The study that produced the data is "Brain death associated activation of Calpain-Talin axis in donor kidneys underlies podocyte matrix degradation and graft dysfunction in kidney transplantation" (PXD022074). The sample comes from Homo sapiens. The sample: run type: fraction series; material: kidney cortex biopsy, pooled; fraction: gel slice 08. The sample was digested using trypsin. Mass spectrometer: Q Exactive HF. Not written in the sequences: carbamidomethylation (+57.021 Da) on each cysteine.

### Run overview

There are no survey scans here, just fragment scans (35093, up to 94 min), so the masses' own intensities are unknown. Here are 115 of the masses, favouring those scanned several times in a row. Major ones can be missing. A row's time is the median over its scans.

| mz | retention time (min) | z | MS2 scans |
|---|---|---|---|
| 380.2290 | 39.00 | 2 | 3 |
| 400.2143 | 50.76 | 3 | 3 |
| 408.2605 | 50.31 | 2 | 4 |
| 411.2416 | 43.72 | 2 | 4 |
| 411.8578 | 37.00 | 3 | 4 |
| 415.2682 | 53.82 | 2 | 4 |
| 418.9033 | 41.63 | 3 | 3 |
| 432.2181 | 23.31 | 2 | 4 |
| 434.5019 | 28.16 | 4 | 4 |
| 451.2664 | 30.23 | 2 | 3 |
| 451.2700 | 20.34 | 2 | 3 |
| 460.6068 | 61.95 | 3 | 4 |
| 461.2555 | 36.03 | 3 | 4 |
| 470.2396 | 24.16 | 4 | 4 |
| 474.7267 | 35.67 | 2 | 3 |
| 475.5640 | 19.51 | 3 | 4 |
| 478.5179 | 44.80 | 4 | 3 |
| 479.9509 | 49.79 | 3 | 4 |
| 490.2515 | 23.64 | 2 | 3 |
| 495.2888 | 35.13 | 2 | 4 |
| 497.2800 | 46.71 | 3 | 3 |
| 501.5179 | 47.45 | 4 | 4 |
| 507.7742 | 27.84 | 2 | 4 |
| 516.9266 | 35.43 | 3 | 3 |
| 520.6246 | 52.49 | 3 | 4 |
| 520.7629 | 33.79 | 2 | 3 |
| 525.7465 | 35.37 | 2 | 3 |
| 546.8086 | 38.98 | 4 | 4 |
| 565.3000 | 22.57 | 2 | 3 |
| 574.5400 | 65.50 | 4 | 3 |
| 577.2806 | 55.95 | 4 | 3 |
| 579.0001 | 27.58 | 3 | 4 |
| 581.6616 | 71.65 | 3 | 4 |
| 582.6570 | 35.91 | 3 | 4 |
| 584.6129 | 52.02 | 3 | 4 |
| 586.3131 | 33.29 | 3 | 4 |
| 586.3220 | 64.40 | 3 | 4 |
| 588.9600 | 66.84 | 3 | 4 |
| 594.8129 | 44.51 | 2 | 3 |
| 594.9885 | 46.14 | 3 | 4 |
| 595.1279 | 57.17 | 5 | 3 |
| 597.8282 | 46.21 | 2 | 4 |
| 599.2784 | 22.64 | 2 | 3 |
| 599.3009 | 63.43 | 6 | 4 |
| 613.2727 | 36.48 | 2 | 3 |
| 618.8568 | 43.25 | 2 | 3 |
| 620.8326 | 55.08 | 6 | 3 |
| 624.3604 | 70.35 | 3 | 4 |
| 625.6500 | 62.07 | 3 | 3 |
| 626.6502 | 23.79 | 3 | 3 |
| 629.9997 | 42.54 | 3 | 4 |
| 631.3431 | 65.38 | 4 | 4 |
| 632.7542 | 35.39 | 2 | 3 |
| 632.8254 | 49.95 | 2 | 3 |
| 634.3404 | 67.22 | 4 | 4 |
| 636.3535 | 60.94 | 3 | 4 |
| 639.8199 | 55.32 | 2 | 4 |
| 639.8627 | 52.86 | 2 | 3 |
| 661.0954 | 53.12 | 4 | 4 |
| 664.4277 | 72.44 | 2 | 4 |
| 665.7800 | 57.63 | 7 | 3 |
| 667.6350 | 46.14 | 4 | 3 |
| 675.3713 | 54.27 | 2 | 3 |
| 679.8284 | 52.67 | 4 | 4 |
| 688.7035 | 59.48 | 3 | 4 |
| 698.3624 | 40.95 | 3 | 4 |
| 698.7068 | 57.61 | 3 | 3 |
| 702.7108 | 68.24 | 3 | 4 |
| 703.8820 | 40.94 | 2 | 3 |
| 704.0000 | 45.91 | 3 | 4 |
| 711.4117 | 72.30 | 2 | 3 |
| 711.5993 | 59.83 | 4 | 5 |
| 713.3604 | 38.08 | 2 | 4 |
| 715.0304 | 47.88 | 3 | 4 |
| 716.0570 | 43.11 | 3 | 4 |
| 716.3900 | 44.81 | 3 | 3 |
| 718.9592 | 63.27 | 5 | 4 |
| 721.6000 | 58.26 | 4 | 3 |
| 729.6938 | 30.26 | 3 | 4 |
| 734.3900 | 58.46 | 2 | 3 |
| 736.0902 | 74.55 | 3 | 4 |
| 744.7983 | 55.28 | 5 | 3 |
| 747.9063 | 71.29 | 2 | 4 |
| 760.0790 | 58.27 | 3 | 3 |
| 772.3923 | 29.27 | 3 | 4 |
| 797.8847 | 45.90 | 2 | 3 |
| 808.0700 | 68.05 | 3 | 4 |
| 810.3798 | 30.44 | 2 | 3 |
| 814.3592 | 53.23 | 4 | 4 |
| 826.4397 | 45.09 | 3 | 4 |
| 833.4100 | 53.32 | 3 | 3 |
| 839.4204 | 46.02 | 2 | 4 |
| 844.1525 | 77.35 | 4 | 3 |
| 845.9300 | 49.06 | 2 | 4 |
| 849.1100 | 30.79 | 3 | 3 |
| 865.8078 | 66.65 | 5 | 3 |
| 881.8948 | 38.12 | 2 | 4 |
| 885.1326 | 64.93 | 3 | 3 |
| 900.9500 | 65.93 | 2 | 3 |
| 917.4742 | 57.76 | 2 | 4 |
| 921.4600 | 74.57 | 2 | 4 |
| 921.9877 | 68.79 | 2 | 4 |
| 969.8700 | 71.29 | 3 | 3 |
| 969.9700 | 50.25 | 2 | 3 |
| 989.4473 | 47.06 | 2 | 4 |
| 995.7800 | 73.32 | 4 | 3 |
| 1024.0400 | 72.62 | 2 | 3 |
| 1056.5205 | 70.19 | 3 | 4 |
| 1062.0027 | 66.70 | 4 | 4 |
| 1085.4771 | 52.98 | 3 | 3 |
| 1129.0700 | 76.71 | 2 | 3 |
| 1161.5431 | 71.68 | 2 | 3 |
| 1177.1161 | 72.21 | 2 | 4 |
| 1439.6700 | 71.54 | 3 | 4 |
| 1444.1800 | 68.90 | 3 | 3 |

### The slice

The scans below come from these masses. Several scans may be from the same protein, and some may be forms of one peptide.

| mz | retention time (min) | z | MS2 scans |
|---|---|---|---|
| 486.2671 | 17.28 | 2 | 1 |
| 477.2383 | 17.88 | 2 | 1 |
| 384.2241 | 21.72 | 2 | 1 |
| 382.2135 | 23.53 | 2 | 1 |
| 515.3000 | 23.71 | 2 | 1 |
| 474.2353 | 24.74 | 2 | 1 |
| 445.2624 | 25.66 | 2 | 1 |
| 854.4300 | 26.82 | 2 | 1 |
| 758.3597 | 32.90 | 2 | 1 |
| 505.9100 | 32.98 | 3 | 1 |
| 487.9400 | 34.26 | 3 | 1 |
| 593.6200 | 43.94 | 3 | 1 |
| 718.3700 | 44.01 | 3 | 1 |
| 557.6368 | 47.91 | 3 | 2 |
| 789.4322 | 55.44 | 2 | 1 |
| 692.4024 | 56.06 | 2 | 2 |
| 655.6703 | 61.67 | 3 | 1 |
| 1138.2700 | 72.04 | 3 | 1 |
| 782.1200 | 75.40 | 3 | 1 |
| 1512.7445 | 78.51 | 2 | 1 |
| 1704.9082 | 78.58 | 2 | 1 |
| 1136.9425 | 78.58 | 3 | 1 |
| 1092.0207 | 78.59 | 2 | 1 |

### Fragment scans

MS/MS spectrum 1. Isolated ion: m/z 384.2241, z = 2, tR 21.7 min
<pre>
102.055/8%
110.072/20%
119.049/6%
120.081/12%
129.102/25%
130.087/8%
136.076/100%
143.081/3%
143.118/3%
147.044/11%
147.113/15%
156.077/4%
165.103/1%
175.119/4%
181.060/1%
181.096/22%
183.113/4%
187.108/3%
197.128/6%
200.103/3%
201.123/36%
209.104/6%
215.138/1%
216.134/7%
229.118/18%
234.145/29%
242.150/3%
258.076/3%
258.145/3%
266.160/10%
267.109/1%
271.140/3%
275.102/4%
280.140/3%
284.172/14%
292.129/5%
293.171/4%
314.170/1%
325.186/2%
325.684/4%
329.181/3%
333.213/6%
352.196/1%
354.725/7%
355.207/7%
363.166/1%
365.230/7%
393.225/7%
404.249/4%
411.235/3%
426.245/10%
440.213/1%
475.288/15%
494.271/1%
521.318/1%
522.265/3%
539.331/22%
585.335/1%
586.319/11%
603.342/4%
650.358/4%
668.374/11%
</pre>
Rank 1: VELAAHK
Confidence: almost certain
From: Sulfhydryl oxidase 2 (QSOX2, Q6ZRP7)
Fragment annotation: immonium E (102.055), immonium H (110.072), y1-H2O (129.102), y1-NH3 (130.087), y1 (147.113), a2 (201.123), b2 (229.118), y2-H2O (266.160), internal AAH (280.140), y2 (284.172), internal ELA (314.170), y6-H2O++ (325.684), y3 (355.207), internal LAAH (393.225), y4 (426.245), y5 (539.331), y6-H2O (650.358), y6 (668.374)
Probable co-eluting peptide: YQAAVSK/2 at m/z 383.71, with y2 (234.145), b2 (292.129), y3 (333.213), b3 (363.166), y4 (404.249), y5 (475.288), y6 (603.342)

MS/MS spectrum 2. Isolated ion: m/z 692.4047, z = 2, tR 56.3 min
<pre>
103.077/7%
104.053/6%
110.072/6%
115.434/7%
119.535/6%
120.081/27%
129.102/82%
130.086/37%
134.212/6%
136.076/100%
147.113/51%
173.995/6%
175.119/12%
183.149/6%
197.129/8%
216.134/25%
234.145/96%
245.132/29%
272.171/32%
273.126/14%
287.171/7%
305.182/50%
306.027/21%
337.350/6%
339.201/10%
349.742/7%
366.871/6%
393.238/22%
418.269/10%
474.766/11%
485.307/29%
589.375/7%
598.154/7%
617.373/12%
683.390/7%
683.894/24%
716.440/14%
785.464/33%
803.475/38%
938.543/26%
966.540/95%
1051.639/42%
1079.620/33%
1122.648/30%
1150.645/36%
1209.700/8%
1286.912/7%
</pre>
Rank 1: RLSFLVSYIASK
Confidence: almost certain
From: Glutamine--tRNA ligase (QARS1, P47897)
Fragment annotation: immonium F (120.081), y1-H2O (129.102), y1-NH3 (130.086), immonium Y (136.076), y1 (147.113), y2-H2O (216.134), y2 (234.145), y3-H2O (287.171), y3 (305.182), b7-H2O++ (393.238), y4 (418.269), b8-H2O++ (474.766), b5 (617.373), precursor-H2O++ (683.390), precursor-NH3++ (683.894), b6 (716.440), b7-H2O (785.464), b7 (803.475), a8 (938.543), b8 (966.540), b9 (1079.620), b10 (1150.645), y11-H2O (1209.700)

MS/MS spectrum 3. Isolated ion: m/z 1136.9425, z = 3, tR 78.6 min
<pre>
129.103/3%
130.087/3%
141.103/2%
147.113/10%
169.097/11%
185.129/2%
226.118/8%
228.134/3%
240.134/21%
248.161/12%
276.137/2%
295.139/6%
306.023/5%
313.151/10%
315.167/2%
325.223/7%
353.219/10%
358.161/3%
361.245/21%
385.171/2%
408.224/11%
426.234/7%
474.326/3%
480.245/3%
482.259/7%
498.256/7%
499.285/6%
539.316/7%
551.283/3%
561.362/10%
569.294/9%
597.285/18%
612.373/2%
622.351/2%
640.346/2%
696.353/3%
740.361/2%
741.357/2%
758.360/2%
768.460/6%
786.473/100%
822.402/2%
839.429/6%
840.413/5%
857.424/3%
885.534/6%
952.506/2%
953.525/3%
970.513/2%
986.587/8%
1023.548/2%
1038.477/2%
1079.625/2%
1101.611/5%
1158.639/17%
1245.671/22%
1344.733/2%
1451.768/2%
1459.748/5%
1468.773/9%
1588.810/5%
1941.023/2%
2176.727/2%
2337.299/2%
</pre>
Rank 1: EATTLANGVLASLNLPAAIEDVSGDTVPQSILTK
Confidence: almost certain
From: Programmed cell death 6-interacting protein (PDCD6IP, Q8WUM4)
Fragment annotation: y1-H2O (129.103), y1-NH3 (130.087), internal PA-CO (141.103), y1 (147.113), internal PA (169.097), internal LA (185.129), internal PQ (226.118), internal LN (228.134), internal PAA (240.134), y2 (248.161), internal PQS-H2O (295.139), internal PQS (313.151), internal SLN (315.167), internal LPAA (353.219), internal IED (358.161), y3 (361.245), b4-H2O (385.171), internal TVPQ (426.234), y4 (474.326), internal PAAIE (482.259), b5-H2O (498.256), internal PQSIL (539.316), y5 (561.362), b6-H2O (569.294), internal PAAIED (597.285), b8-H2O (740.361), b8 (758.360), y7-H2O (768.460), y7 (786.473), b9-H2O (839.429), b9-NH3 (840.413), b9 (857.424), y8 (885.534), b10-H2O (952.506), b10 (970.513), y9 (986.587), b11-H2O (1023.548), y10 (1101.611), y11 (1158.639), y12 (1245.671), y13 (1344.733), b15-NH3 (1451.768), y14 (1459.748), b15 (1468.773), y15 (1588.810), y19 (1941.023)

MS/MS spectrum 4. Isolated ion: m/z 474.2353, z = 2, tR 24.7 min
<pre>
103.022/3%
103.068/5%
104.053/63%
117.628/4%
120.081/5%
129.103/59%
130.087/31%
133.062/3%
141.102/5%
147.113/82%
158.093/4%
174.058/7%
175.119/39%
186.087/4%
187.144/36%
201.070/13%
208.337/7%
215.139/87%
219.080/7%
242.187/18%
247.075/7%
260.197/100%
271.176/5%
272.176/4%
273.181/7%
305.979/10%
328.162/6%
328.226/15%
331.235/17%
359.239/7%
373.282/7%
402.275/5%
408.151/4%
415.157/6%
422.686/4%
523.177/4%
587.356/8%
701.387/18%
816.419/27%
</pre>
Rank 1: MDNNAAAIK
Confidence: almost certain
From: Ubiquitin-protein ligase E3A (UBE3A, Q05086)
Fragment annotation: immonium M (104.053), y1-H2O (129.103), y1-NH3 (130.087), y1 (147.113), internal NA-CO (158.093), internal NA (186.087), a2 (219.080), y2-H2O (242.187), b2 (247.075), y2 (260.197), internal NAAA (328.162), y3 (331.235), y4 (402.275), internal DNNA (415.157), y6 (587.356), y7 (701.387), y8 (816.419)

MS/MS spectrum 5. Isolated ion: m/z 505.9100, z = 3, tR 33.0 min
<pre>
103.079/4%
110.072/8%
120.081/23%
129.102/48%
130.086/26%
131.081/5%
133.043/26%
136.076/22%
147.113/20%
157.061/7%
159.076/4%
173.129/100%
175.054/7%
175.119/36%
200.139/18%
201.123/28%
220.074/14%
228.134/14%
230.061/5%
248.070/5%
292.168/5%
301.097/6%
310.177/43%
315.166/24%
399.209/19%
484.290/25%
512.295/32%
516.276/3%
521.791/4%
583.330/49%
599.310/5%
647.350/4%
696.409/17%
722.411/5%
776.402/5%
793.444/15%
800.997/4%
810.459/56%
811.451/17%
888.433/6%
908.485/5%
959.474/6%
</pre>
Rank 1: CSASTTDLRVDYK
Confidence: almost certain
From: F-BAR domain only protein 2 (FCHO2, Q0JRZ9)
Fragment annotation: y1-H2O (129.102), y1-NH3 (130.086), a1 (133.043), immonium Y (136.076), y1 (147.113), a2 (220.074), b2-H2O (230.061), b2 (248.070), y2-H2O (292.168), b3-H2O (301.097), y2 (310.177), internal DLRV (484.290), y10++ (599.310), y7 (908.485)

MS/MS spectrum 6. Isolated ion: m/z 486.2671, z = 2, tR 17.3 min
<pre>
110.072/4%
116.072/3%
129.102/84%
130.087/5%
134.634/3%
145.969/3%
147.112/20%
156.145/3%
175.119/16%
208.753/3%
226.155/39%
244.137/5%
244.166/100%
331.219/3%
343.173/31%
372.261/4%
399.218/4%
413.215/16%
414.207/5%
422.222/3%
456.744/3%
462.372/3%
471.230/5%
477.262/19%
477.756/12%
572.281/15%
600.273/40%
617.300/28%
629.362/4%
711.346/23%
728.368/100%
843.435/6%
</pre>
Rank 1: RADAGEKPK
Confidence: almost certain
From: Glutamine--tRNA ligase (QARS1, P47897)
Fragment annotation: y1-H2O (129.102), y1-NH3 (130.087), y1 (147.112), y2-H2O (226.155), y2 (244.166), b3 (343.173), y3 (372.261), b8++ (413.215), b4 (414.207), b5 (471.230), precursor-H2O++ (477.262), precursor-NH3++ (477.756), a6 (572.281), b6 (600.273), y6 (629.362), b7-NH3 (711.346), b7 (728.368)

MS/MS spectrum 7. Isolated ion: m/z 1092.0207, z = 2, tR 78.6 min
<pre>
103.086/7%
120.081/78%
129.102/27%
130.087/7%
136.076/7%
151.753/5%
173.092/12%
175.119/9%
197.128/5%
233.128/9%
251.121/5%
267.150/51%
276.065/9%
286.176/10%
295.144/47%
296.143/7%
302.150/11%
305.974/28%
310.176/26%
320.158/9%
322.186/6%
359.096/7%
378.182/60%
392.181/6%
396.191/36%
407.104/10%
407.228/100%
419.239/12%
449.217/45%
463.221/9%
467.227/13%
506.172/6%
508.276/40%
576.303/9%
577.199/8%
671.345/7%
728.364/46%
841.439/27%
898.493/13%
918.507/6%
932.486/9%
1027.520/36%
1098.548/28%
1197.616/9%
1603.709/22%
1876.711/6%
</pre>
Rank 1: FFTAICDMVAWLGYTPYK
Confidence: almost certain
From: Glutamine--tRNA ligase (QARS1, P47897)
Fragment annotation: immonium F (120.081), y1-H2O (129.102), y1-NH3 (130.087), immonium Y (136.076), internal TA (173.092), a2 (267.150), internal CD (276.065), internal TAI (286.176), b2 (295.144), internal MVA (302.150), y2 (310.176), internal FTA (320.158), b3-H2O (378.182), b3 (396.191), internal CDM (407.104), y3 (407.228), b4-H2O (449.217), b4 (467.227), internal CDMV (506.172), y4 (508.276), y5 (671.345), y6 (728.364), y7 (841.439), y8 (1027.520), y9 (1098.548), y10 (1197.616), y13 (1603.709)

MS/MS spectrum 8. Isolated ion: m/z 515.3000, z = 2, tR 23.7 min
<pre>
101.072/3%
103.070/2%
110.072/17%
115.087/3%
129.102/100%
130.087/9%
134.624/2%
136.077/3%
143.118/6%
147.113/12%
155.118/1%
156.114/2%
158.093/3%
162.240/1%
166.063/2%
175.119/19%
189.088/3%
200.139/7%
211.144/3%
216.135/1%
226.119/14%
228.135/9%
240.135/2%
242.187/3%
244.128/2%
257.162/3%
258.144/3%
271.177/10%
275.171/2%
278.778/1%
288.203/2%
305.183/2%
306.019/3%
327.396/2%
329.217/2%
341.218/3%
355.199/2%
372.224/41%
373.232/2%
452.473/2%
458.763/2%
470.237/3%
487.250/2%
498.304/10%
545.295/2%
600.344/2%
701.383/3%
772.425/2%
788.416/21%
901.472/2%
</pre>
Rank 1: LKSTLDPQK
Confidence: almost certain
From: Protein FAM91A1 (FAM91A1, Q658Y4)
Fragment annotation: immonium Q (101.072), y1-H2O (129.102), y1-NH3 (130.087), y1 (147.113), b2 (242.187), y4++ (244.128), y2-H2O (257.162), y2-NH3 (258.144), y2 (275.171), b3 (329.217), y3-NH3 (355.199), y3 (372.224), y8++ (458.763), y4 (487.250), y6 (701.383), y7 (788.416)

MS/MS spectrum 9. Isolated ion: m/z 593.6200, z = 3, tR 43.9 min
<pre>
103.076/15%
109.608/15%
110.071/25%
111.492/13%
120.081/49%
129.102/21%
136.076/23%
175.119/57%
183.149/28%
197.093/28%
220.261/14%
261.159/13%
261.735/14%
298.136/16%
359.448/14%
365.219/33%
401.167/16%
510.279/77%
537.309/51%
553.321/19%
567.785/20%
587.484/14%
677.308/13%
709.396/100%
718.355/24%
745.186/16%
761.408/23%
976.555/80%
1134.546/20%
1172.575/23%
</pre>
Rank 1: unknown

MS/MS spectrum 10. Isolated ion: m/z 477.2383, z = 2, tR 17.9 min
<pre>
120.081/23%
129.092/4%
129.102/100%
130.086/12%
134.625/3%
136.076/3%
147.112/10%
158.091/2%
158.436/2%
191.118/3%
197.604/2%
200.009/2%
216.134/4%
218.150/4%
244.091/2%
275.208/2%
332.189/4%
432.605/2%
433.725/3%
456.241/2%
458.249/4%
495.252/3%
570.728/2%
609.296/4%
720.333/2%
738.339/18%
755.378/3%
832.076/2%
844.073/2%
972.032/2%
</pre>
Rank 1: SKENYNAK
Confidence: almost certain
From: F-BAR domain only protein 2 (FCHO2, Q0JRZ9)
Fragment annotation: y1-H2O (129.102), y1-NH3 (130.086), immonium Y (136.076), y1 (147.112), b2 (216.134), y2 (218.150), y3 (332.189), y7++ (433.725), y4 (495.252), y5 (609.296), y6-H2O (720.333), y6 (738.339)

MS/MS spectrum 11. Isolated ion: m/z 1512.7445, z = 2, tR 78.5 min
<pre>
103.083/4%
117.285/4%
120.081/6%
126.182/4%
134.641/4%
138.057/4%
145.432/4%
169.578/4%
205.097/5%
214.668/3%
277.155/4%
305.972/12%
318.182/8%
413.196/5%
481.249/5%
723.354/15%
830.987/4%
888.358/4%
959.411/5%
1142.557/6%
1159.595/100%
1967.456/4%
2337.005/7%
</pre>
Rank 1: GFIYLDVPISDDSCIAVPPLEGFVMNR
Confidence: about even
From: Protein FAM91A1 (FAM91A1, Q658Y4), if the peptide is right
Fragment annotation: immonium F (120.081), b2 (205.097), internal IY (277.155), b3 (318.182), b4 (481.249), y10 (1159.595)

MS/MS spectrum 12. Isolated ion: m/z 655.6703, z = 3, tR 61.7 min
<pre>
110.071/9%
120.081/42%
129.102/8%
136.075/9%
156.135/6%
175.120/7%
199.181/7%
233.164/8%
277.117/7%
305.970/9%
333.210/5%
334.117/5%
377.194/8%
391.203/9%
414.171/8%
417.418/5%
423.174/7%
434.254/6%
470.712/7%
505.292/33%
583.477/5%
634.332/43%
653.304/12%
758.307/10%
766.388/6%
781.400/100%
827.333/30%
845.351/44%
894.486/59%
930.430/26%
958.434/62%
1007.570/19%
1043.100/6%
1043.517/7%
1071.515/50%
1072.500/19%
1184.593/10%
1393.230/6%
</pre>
Rank 1: DRPMEESLLLFEAMRK
Confidence: almost certain
From: Glutamine--tRNA ligase (QARS1, P47897)
Fragment annotation: immonium F (120.081), y1-H2O (129.102), internal FE (277.117), y6++ (391.203), b7-H2O++ (414.171), b7++ (423.174), y3 (434.254), b8-H2O++ (470.712), y4 (505.292), y5 (634.332), b6 (758.307), b13++ (766.388), y6 (781.400), b7-H2O (827.333), b7 (845.351), y7 (894.486), a8 (930.430), b8 (958.434), y8 (1007.570), a9 (1043.517), b9 (1071.515), b10 (1184.593)

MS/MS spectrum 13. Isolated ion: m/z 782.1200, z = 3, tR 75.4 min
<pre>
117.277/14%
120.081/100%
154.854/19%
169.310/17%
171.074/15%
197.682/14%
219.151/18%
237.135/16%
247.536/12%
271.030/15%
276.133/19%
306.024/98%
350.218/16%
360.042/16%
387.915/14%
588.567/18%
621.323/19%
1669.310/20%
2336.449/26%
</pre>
Rank 1: none found

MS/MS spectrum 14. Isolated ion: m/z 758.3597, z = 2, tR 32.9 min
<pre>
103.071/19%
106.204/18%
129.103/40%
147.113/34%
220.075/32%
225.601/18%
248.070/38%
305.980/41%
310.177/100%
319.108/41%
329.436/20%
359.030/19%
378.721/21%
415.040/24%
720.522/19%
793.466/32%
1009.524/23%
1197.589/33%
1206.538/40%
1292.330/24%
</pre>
The same neutral mass as scan 5, in a different charge state and at about the same time. The peaks in common include that scan's b2, y1 and y2.
Rank 1: CSASTTDLRVDYK
Confidence: almost certain
From: F-BAR domain only protein 2 (FCHO2, Q0JRZ9)
Fragment annotation: y1-H2O (129.103), y1 (147.113), a2 (220.075), b2 (248.070), y2 (310.177), b3 (319.108), y6 (793.466), y8 (1009.524), b11 (1206.538)

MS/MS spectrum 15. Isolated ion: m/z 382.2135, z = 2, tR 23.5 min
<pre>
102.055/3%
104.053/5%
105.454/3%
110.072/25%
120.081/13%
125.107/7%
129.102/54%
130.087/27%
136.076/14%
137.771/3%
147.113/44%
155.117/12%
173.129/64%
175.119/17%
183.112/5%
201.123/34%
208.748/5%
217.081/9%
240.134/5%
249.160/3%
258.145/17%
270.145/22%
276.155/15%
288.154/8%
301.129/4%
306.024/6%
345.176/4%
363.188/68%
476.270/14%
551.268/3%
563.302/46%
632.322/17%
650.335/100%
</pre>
Rank 1: LSSISEK
Confidence: almost certain
From: F-BAR domain only protein 2 (FCHO2, Q0JRZ9) (or a close relative)
Fragment annotation: immonium E (102.055), y1-H2O (129.102), y1-NH3 (130.087), y1 (147.113), a2 (173.129), b2-H2O (183.112), b2 (201.123), internal SE (217.081), y2-H2O (258.145), b3-H2O (270.145), y2 (276.155), b3 (288.154), y3-H2O (345.176), y3 (363.188), y4 (476.270), y5 (563.302), y6-H2O (632.322), y6 (650.335)

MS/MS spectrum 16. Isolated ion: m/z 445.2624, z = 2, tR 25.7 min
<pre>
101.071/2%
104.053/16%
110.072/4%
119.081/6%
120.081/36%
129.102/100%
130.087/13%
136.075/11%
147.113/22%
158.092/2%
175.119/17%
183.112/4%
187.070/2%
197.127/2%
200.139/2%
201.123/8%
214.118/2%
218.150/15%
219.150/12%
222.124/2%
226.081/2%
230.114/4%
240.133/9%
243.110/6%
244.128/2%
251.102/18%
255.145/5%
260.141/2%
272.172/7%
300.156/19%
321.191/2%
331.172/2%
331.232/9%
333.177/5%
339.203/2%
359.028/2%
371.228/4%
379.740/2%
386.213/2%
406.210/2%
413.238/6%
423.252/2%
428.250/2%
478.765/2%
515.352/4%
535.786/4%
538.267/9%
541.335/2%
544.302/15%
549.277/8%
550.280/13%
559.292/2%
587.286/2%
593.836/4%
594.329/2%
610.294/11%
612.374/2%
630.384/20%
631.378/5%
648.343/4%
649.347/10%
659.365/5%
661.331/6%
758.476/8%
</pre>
Rank 1: MKDAIIAK
Confidence: almost certain
From: Programmed cell death 6-interacting protein (PDCD6IP, Q8WUM4)
Fragment annotation: immonium M (104.053), y1-H2O (129.102), y1-NH3 (130.087), y1 (147.113), y2-H2O (200.139), y2-NH3 (201.123), y2 (218.150), b2 (260.141), internal DAI (300.156), y3 (331.232), y7-NH3++ (371.228), y7++ (379.740), internal DAII (413.238), internal KDAI (428.250), y5 (515.352), b5 (559.292), y6-H2O (612.374), y6 (630.384), y7 (758.476)

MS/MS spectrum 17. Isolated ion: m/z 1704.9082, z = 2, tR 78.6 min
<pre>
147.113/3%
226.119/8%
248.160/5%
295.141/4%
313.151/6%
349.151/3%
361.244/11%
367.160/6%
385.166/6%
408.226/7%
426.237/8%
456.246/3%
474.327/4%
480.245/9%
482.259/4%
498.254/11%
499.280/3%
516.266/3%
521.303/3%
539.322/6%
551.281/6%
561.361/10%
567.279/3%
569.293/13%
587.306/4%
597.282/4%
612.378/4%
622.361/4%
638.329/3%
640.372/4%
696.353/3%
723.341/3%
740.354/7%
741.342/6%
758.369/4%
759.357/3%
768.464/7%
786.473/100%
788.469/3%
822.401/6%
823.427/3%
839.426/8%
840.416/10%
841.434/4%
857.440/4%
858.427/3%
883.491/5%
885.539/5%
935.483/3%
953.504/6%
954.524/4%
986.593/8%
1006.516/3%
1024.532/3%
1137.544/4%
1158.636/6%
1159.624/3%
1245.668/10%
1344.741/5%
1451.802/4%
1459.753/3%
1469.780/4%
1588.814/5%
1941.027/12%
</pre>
The same neutral mass as scan 3, in a different charge state and at about the same time. Shared peaks include scan 3's y8, y9, y11, y12, y13, y14, y15 and y19.
Rank 1: EATTLANGVLASLNLPAAIEDVSGDTVPQSILTK
Confidence: almost certain
From: Programmed cell death 6-interacting protein (PDCD6IP, Q8WUM4)
Fragment annotation: y1 (147.113), internal PQ (226.119), y2 (248.160), internal PQS-H2O (295.141), internal PQS (313.151), y3 (361.244), internal TVPQ (426.237), y4 (474.327), internal PAAIE (482.259), b5-H2O (498.254), b5 (516.266), internal PQSIL (539.322), y5 (561.361), b6-H2O (569.293), b6 (587.306), b8-H2O (740.354), b8-NH3 (741.342), b8 (758.369), y7-H2O (768.464), y7 (786.473), b9-H2O (839.426), b9-NH3 (840.416), b9 (857.440), y8 (885.539), b10-NH3 (953.504), y9 (986.593), b11-NH3 (1024.532), y11 (1158.636), y12 (1245.668), y13 (1344.741), y14 (1459.753), y15 (1588.814), y19 (1941.027)

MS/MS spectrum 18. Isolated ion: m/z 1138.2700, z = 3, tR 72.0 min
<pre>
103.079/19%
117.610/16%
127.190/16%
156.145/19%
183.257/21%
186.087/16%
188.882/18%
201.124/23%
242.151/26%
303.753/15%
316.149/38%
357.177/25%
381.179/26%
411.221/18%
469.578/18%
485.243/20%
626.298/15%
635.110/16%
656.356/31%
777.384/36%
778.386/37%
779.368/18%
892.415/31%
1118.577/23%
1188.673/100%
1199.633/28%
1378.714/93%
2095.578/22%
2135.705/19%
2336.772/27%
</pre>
Rank 1: SLDIQVPNFPADETKGFHQVPFAPIVFIER via the M+1 peak
Confidence: about even
From: Glutamine--tRNA ligase (QARS1, P47897), if the peptide is right
Fragment annotation: b2 (201.124), b3 (316.149), internal DIQ (357.177), b4-H2O (411.221), b6 (656.356), y10 (1188.673), y21++ (1199.633), y24++ (1378.714)

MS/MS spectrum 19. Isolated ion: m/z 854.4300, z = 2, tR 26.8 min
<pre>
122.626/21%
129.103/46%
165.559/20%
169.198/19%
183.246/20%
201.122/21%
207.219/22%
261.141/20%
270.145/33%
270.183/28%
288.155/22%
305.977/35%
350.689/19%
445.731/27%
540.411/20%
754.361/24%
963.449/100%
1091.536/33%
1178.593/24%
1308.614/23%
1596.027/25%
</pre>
Compared with scan 15, this peptide measures about 944.43 Da heavier. Shared peaks include scan 15's b2 and b3. Moved by the same mass: scan 15's y1 to 1091.536 (y11 here).
Rank 1: LSSISEKSENGGSGSLR
Confidence: highly likely
From: F-BAR domain only protein 2 (FCHO2, Q0JRZ9)
Fragment annotation: b2 (201.122), b3-H2O (270.145), b3 (288.155), y15++ (754.361), y10 (963.449), y11 (1091.536)

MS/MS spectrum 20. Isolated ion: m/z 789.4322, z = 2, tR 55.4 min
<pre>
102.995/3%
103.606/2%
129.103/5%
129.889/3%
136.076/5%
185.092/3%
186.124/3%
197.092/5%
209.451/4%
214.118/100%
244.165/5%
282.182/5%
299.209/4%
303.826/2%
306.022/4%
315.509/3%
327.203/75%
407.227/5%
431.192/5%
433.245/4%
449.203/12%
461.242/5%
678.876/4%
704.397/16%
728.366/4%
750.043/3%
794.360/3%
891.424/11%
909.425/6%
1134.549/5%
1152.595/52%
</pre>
Rank 1: VNLVPSYTPSLYPK
Confidence: highly likely
From: Isoform 4 of Rap1 GTPase-activating protein 1 (RAP1GAP, P47736-4)
Fragment annotation: y1-H2O (129.103), immonium Y (136.076), internal PS (185.092), a2 (186.124), b2-NH3 (197.092), b2 (214.118), y2 (244.165), a3 (299.209), b3 (327.203), y3 (407.227), internal PSYT (449.203), internal PSLY (461.242), y6 (704.397), y10 (1152.595)

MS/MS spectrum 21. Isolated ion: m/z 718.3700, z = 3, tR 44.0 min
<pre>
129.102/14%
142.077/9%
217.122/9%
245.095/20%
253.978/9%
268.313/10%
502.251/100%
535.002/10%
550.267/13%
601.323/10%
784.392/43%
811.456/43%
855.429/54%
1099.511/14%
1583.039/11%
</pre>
Rank 1: LAARQEDAPM[Oxidation]IEPLVPEEK via the M+1 peak
Confidence: more likely than not
Next best: LAARQEDAP[Oxidation]MIEPLVPEEK via the M+1 peak [less likely]
The peaks do not settle the modification site.
From: a variant or close relative of Band 4.1-like protein 3 (EPB41L3, Q9Y2J2)
Fragment annotation, assuming the first: y1-H2O (129.102), internal PM[Oxidation] (245.095), y4 (502.251), b10++ (550.267), y5 (601.323), b7 (784.392), y7 (811.456), b8 (855.429), b10 (1099.511)

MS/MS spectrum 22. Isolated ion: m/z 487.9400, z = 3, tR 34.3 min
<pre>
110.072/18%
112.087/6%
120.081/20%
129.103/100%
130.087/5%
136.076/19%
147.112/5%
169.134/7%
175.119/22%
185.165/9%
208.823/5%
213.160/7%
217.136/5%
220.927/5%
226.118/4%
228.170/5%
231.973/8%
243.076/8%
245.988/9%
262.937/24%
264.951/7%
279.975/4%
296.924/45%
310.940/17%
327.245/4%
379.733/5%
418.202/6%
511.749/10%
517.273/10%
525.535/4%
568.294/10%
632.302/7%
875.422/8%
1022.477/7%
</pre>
Rank 1: VKVLFDKDVNER
Confidence: almost certain
From: Signal transducer and activator of transcription 1-alpha/beta (STAT1, P42224)
Fragment annotation: immonium R-NH3 (112.087), immonium F (120.081), y1 (175.119), b2 (228.170), b3 (327.245), y3 (418.202), y8++ (511.749), y4 (517.273), y9++ (568.294), y5 (632.302), y7 (875.422), y8 (1022.477)

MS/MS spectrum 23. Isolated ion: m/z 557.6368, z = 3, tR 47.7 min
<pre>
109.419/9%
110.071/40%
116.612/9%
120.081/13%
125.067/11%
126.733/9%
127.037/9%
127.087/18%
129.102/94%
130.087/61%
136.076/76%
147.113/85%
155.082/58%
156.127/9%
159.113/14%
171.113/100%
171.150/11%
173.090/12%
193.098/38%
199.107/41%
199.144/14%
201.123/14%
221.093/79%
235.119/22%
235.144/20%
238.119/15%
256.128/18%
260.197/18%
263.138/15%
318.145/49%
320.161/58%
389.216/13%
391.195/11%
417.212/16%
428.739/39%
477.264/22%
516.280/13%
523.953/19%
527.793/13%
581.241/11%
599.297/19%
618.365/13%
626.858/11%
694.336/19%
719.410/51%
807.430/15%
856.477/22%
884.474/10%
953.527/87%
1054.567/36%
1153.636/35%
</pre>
Rank 1: TPGYVVTPHTMNLLK
Confidence: almost certain
From: Glutamine--tRNA ligase (QARS1, P47897)
Fragment annotation: immonium H (110.071), internal PG-CO (127.087), y1-H2O (129.102), y1-NH3 (130.087), immonium Y (136.076), y1 (147.113), internal PG (155.082), a2 (171.113), internal VV-CO (171.150), internal GY-CO (193.098), b2 (199.107), internal VV (199.144), internal VT (201.123), internal GY (221.093), internal PH (235.119), internal YV-CO (235.144), b3-H2O (238.119), b3 (256.128), y2 (260.197), internal YV (263.138), internal PGY (318.145), internal GYV (320.161), internal PGYV (417.212), y7++ (428.739), y8++ (477.264), internal PGYVV (516.280), y14+++ (523.953), y9++ (527.793), y5 (618.365), y11++ (626.858), internal PHTMNL (694.336), y6 (719.410), y7 (856.477), y8 (953.527), y9 (1054.567), y10 (1153.636)

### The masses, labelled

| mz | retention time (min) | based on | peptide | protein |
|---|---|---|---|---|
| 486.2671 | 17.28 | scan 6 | RADAGEKPK | QARS1 |
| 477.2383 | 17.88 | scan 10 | SKENYNAK | FCHO2 |
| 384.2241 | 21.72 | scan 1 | VELAAHK | QSOX2 |
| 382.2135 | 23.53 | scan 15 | LSSISEK | FCHO2 (or a close relative) |
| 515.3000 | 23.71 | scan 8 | LKSTLDPQK | FAM91A1 |
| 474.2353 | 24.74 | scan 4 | MDNNAAAIK | UBE3A |
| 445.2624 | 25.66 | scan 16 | MKDAIIAK | PDCD6IP |
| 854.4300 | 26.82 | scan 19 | LSSISEKSENGGSGSLR | FCHO2 |
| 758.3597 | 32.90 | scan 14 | CSASTTDLRVDYK | FCHO2 |
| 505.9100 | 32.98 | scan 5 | CSASTTDLRVDYK | FCHO2 |
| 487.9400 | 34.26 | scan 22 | VKVLFDKDVNER | STAT1 |
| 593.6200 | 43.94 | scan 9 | unlabelled | - |
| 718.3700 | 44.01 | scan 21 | LAARQEDAPM[Oxidation]IEPLVPEEK via the M+1 peak (site uncertain) | a variant or close relative of EPB41L3 |
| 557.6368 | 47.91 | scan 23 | TPGYVVTPHTMNLLK | QARS1 |
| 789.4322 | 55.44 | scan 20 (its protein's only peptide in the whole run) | VNLVPSYTPSLYPK | RAP1GAP (rests on one peptide) |
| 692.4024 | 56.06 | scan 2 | RLSFLVSYIASK | QARS1 |
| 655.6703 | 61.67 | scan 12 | DRPMEESLLLFEAMRK | QARS1 |
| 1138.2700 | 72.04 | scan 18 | SLDIQVPNFPADETKGFHQVPFAPIVFIER via the M+1 peak (uncertain) | QARS1, if the peptide is right |
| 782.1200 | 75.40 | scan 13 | unlabelled | - |
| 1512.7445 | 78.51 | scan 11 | GFIYLDVPISDDSCIAVPPLEGFVMNR (uncertain) | FAM91A1, if the peptide is right |
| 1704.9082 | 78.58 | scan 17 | EATTLANGVLASLNLPAAIEDVSGDTVPQSILTK | PDCD6IP |
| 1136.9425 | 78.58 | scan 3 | EATTLANGVLASLNLPAAIEDVSGDTVPQSILTK | PDCD6IP |
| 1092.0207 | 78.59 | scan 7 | FFTAICDMVAWLGYTPYK | QARS1 |

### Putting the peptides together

- Scans 2, 6, 7, 12 and 23: 5 peptides of Glutamine--tRNA ligase (QARS1, P47897). These scans cover residues 68-79, 240-254, 314-331, 377-392 and 667-675 of its 775 residues. Scan 18 may belong here too.
- Scans 3, 16 and 17: 2 peptides of Programmed cell death 6-interacting protein (PDCD6IP, Q8WUM4). These scans cover residues 208-215 and 387-420 of its 868 residues.
- Scans 5, 10, 14, 15 and 19: 4 peptides of F-BAR domain only protein 2 (FCHO2, Q0JRZ9). These scans cover residues 139-146, 679-691 and 738-754 of its 810 residues. 1 of the peptides could also come from a close relative.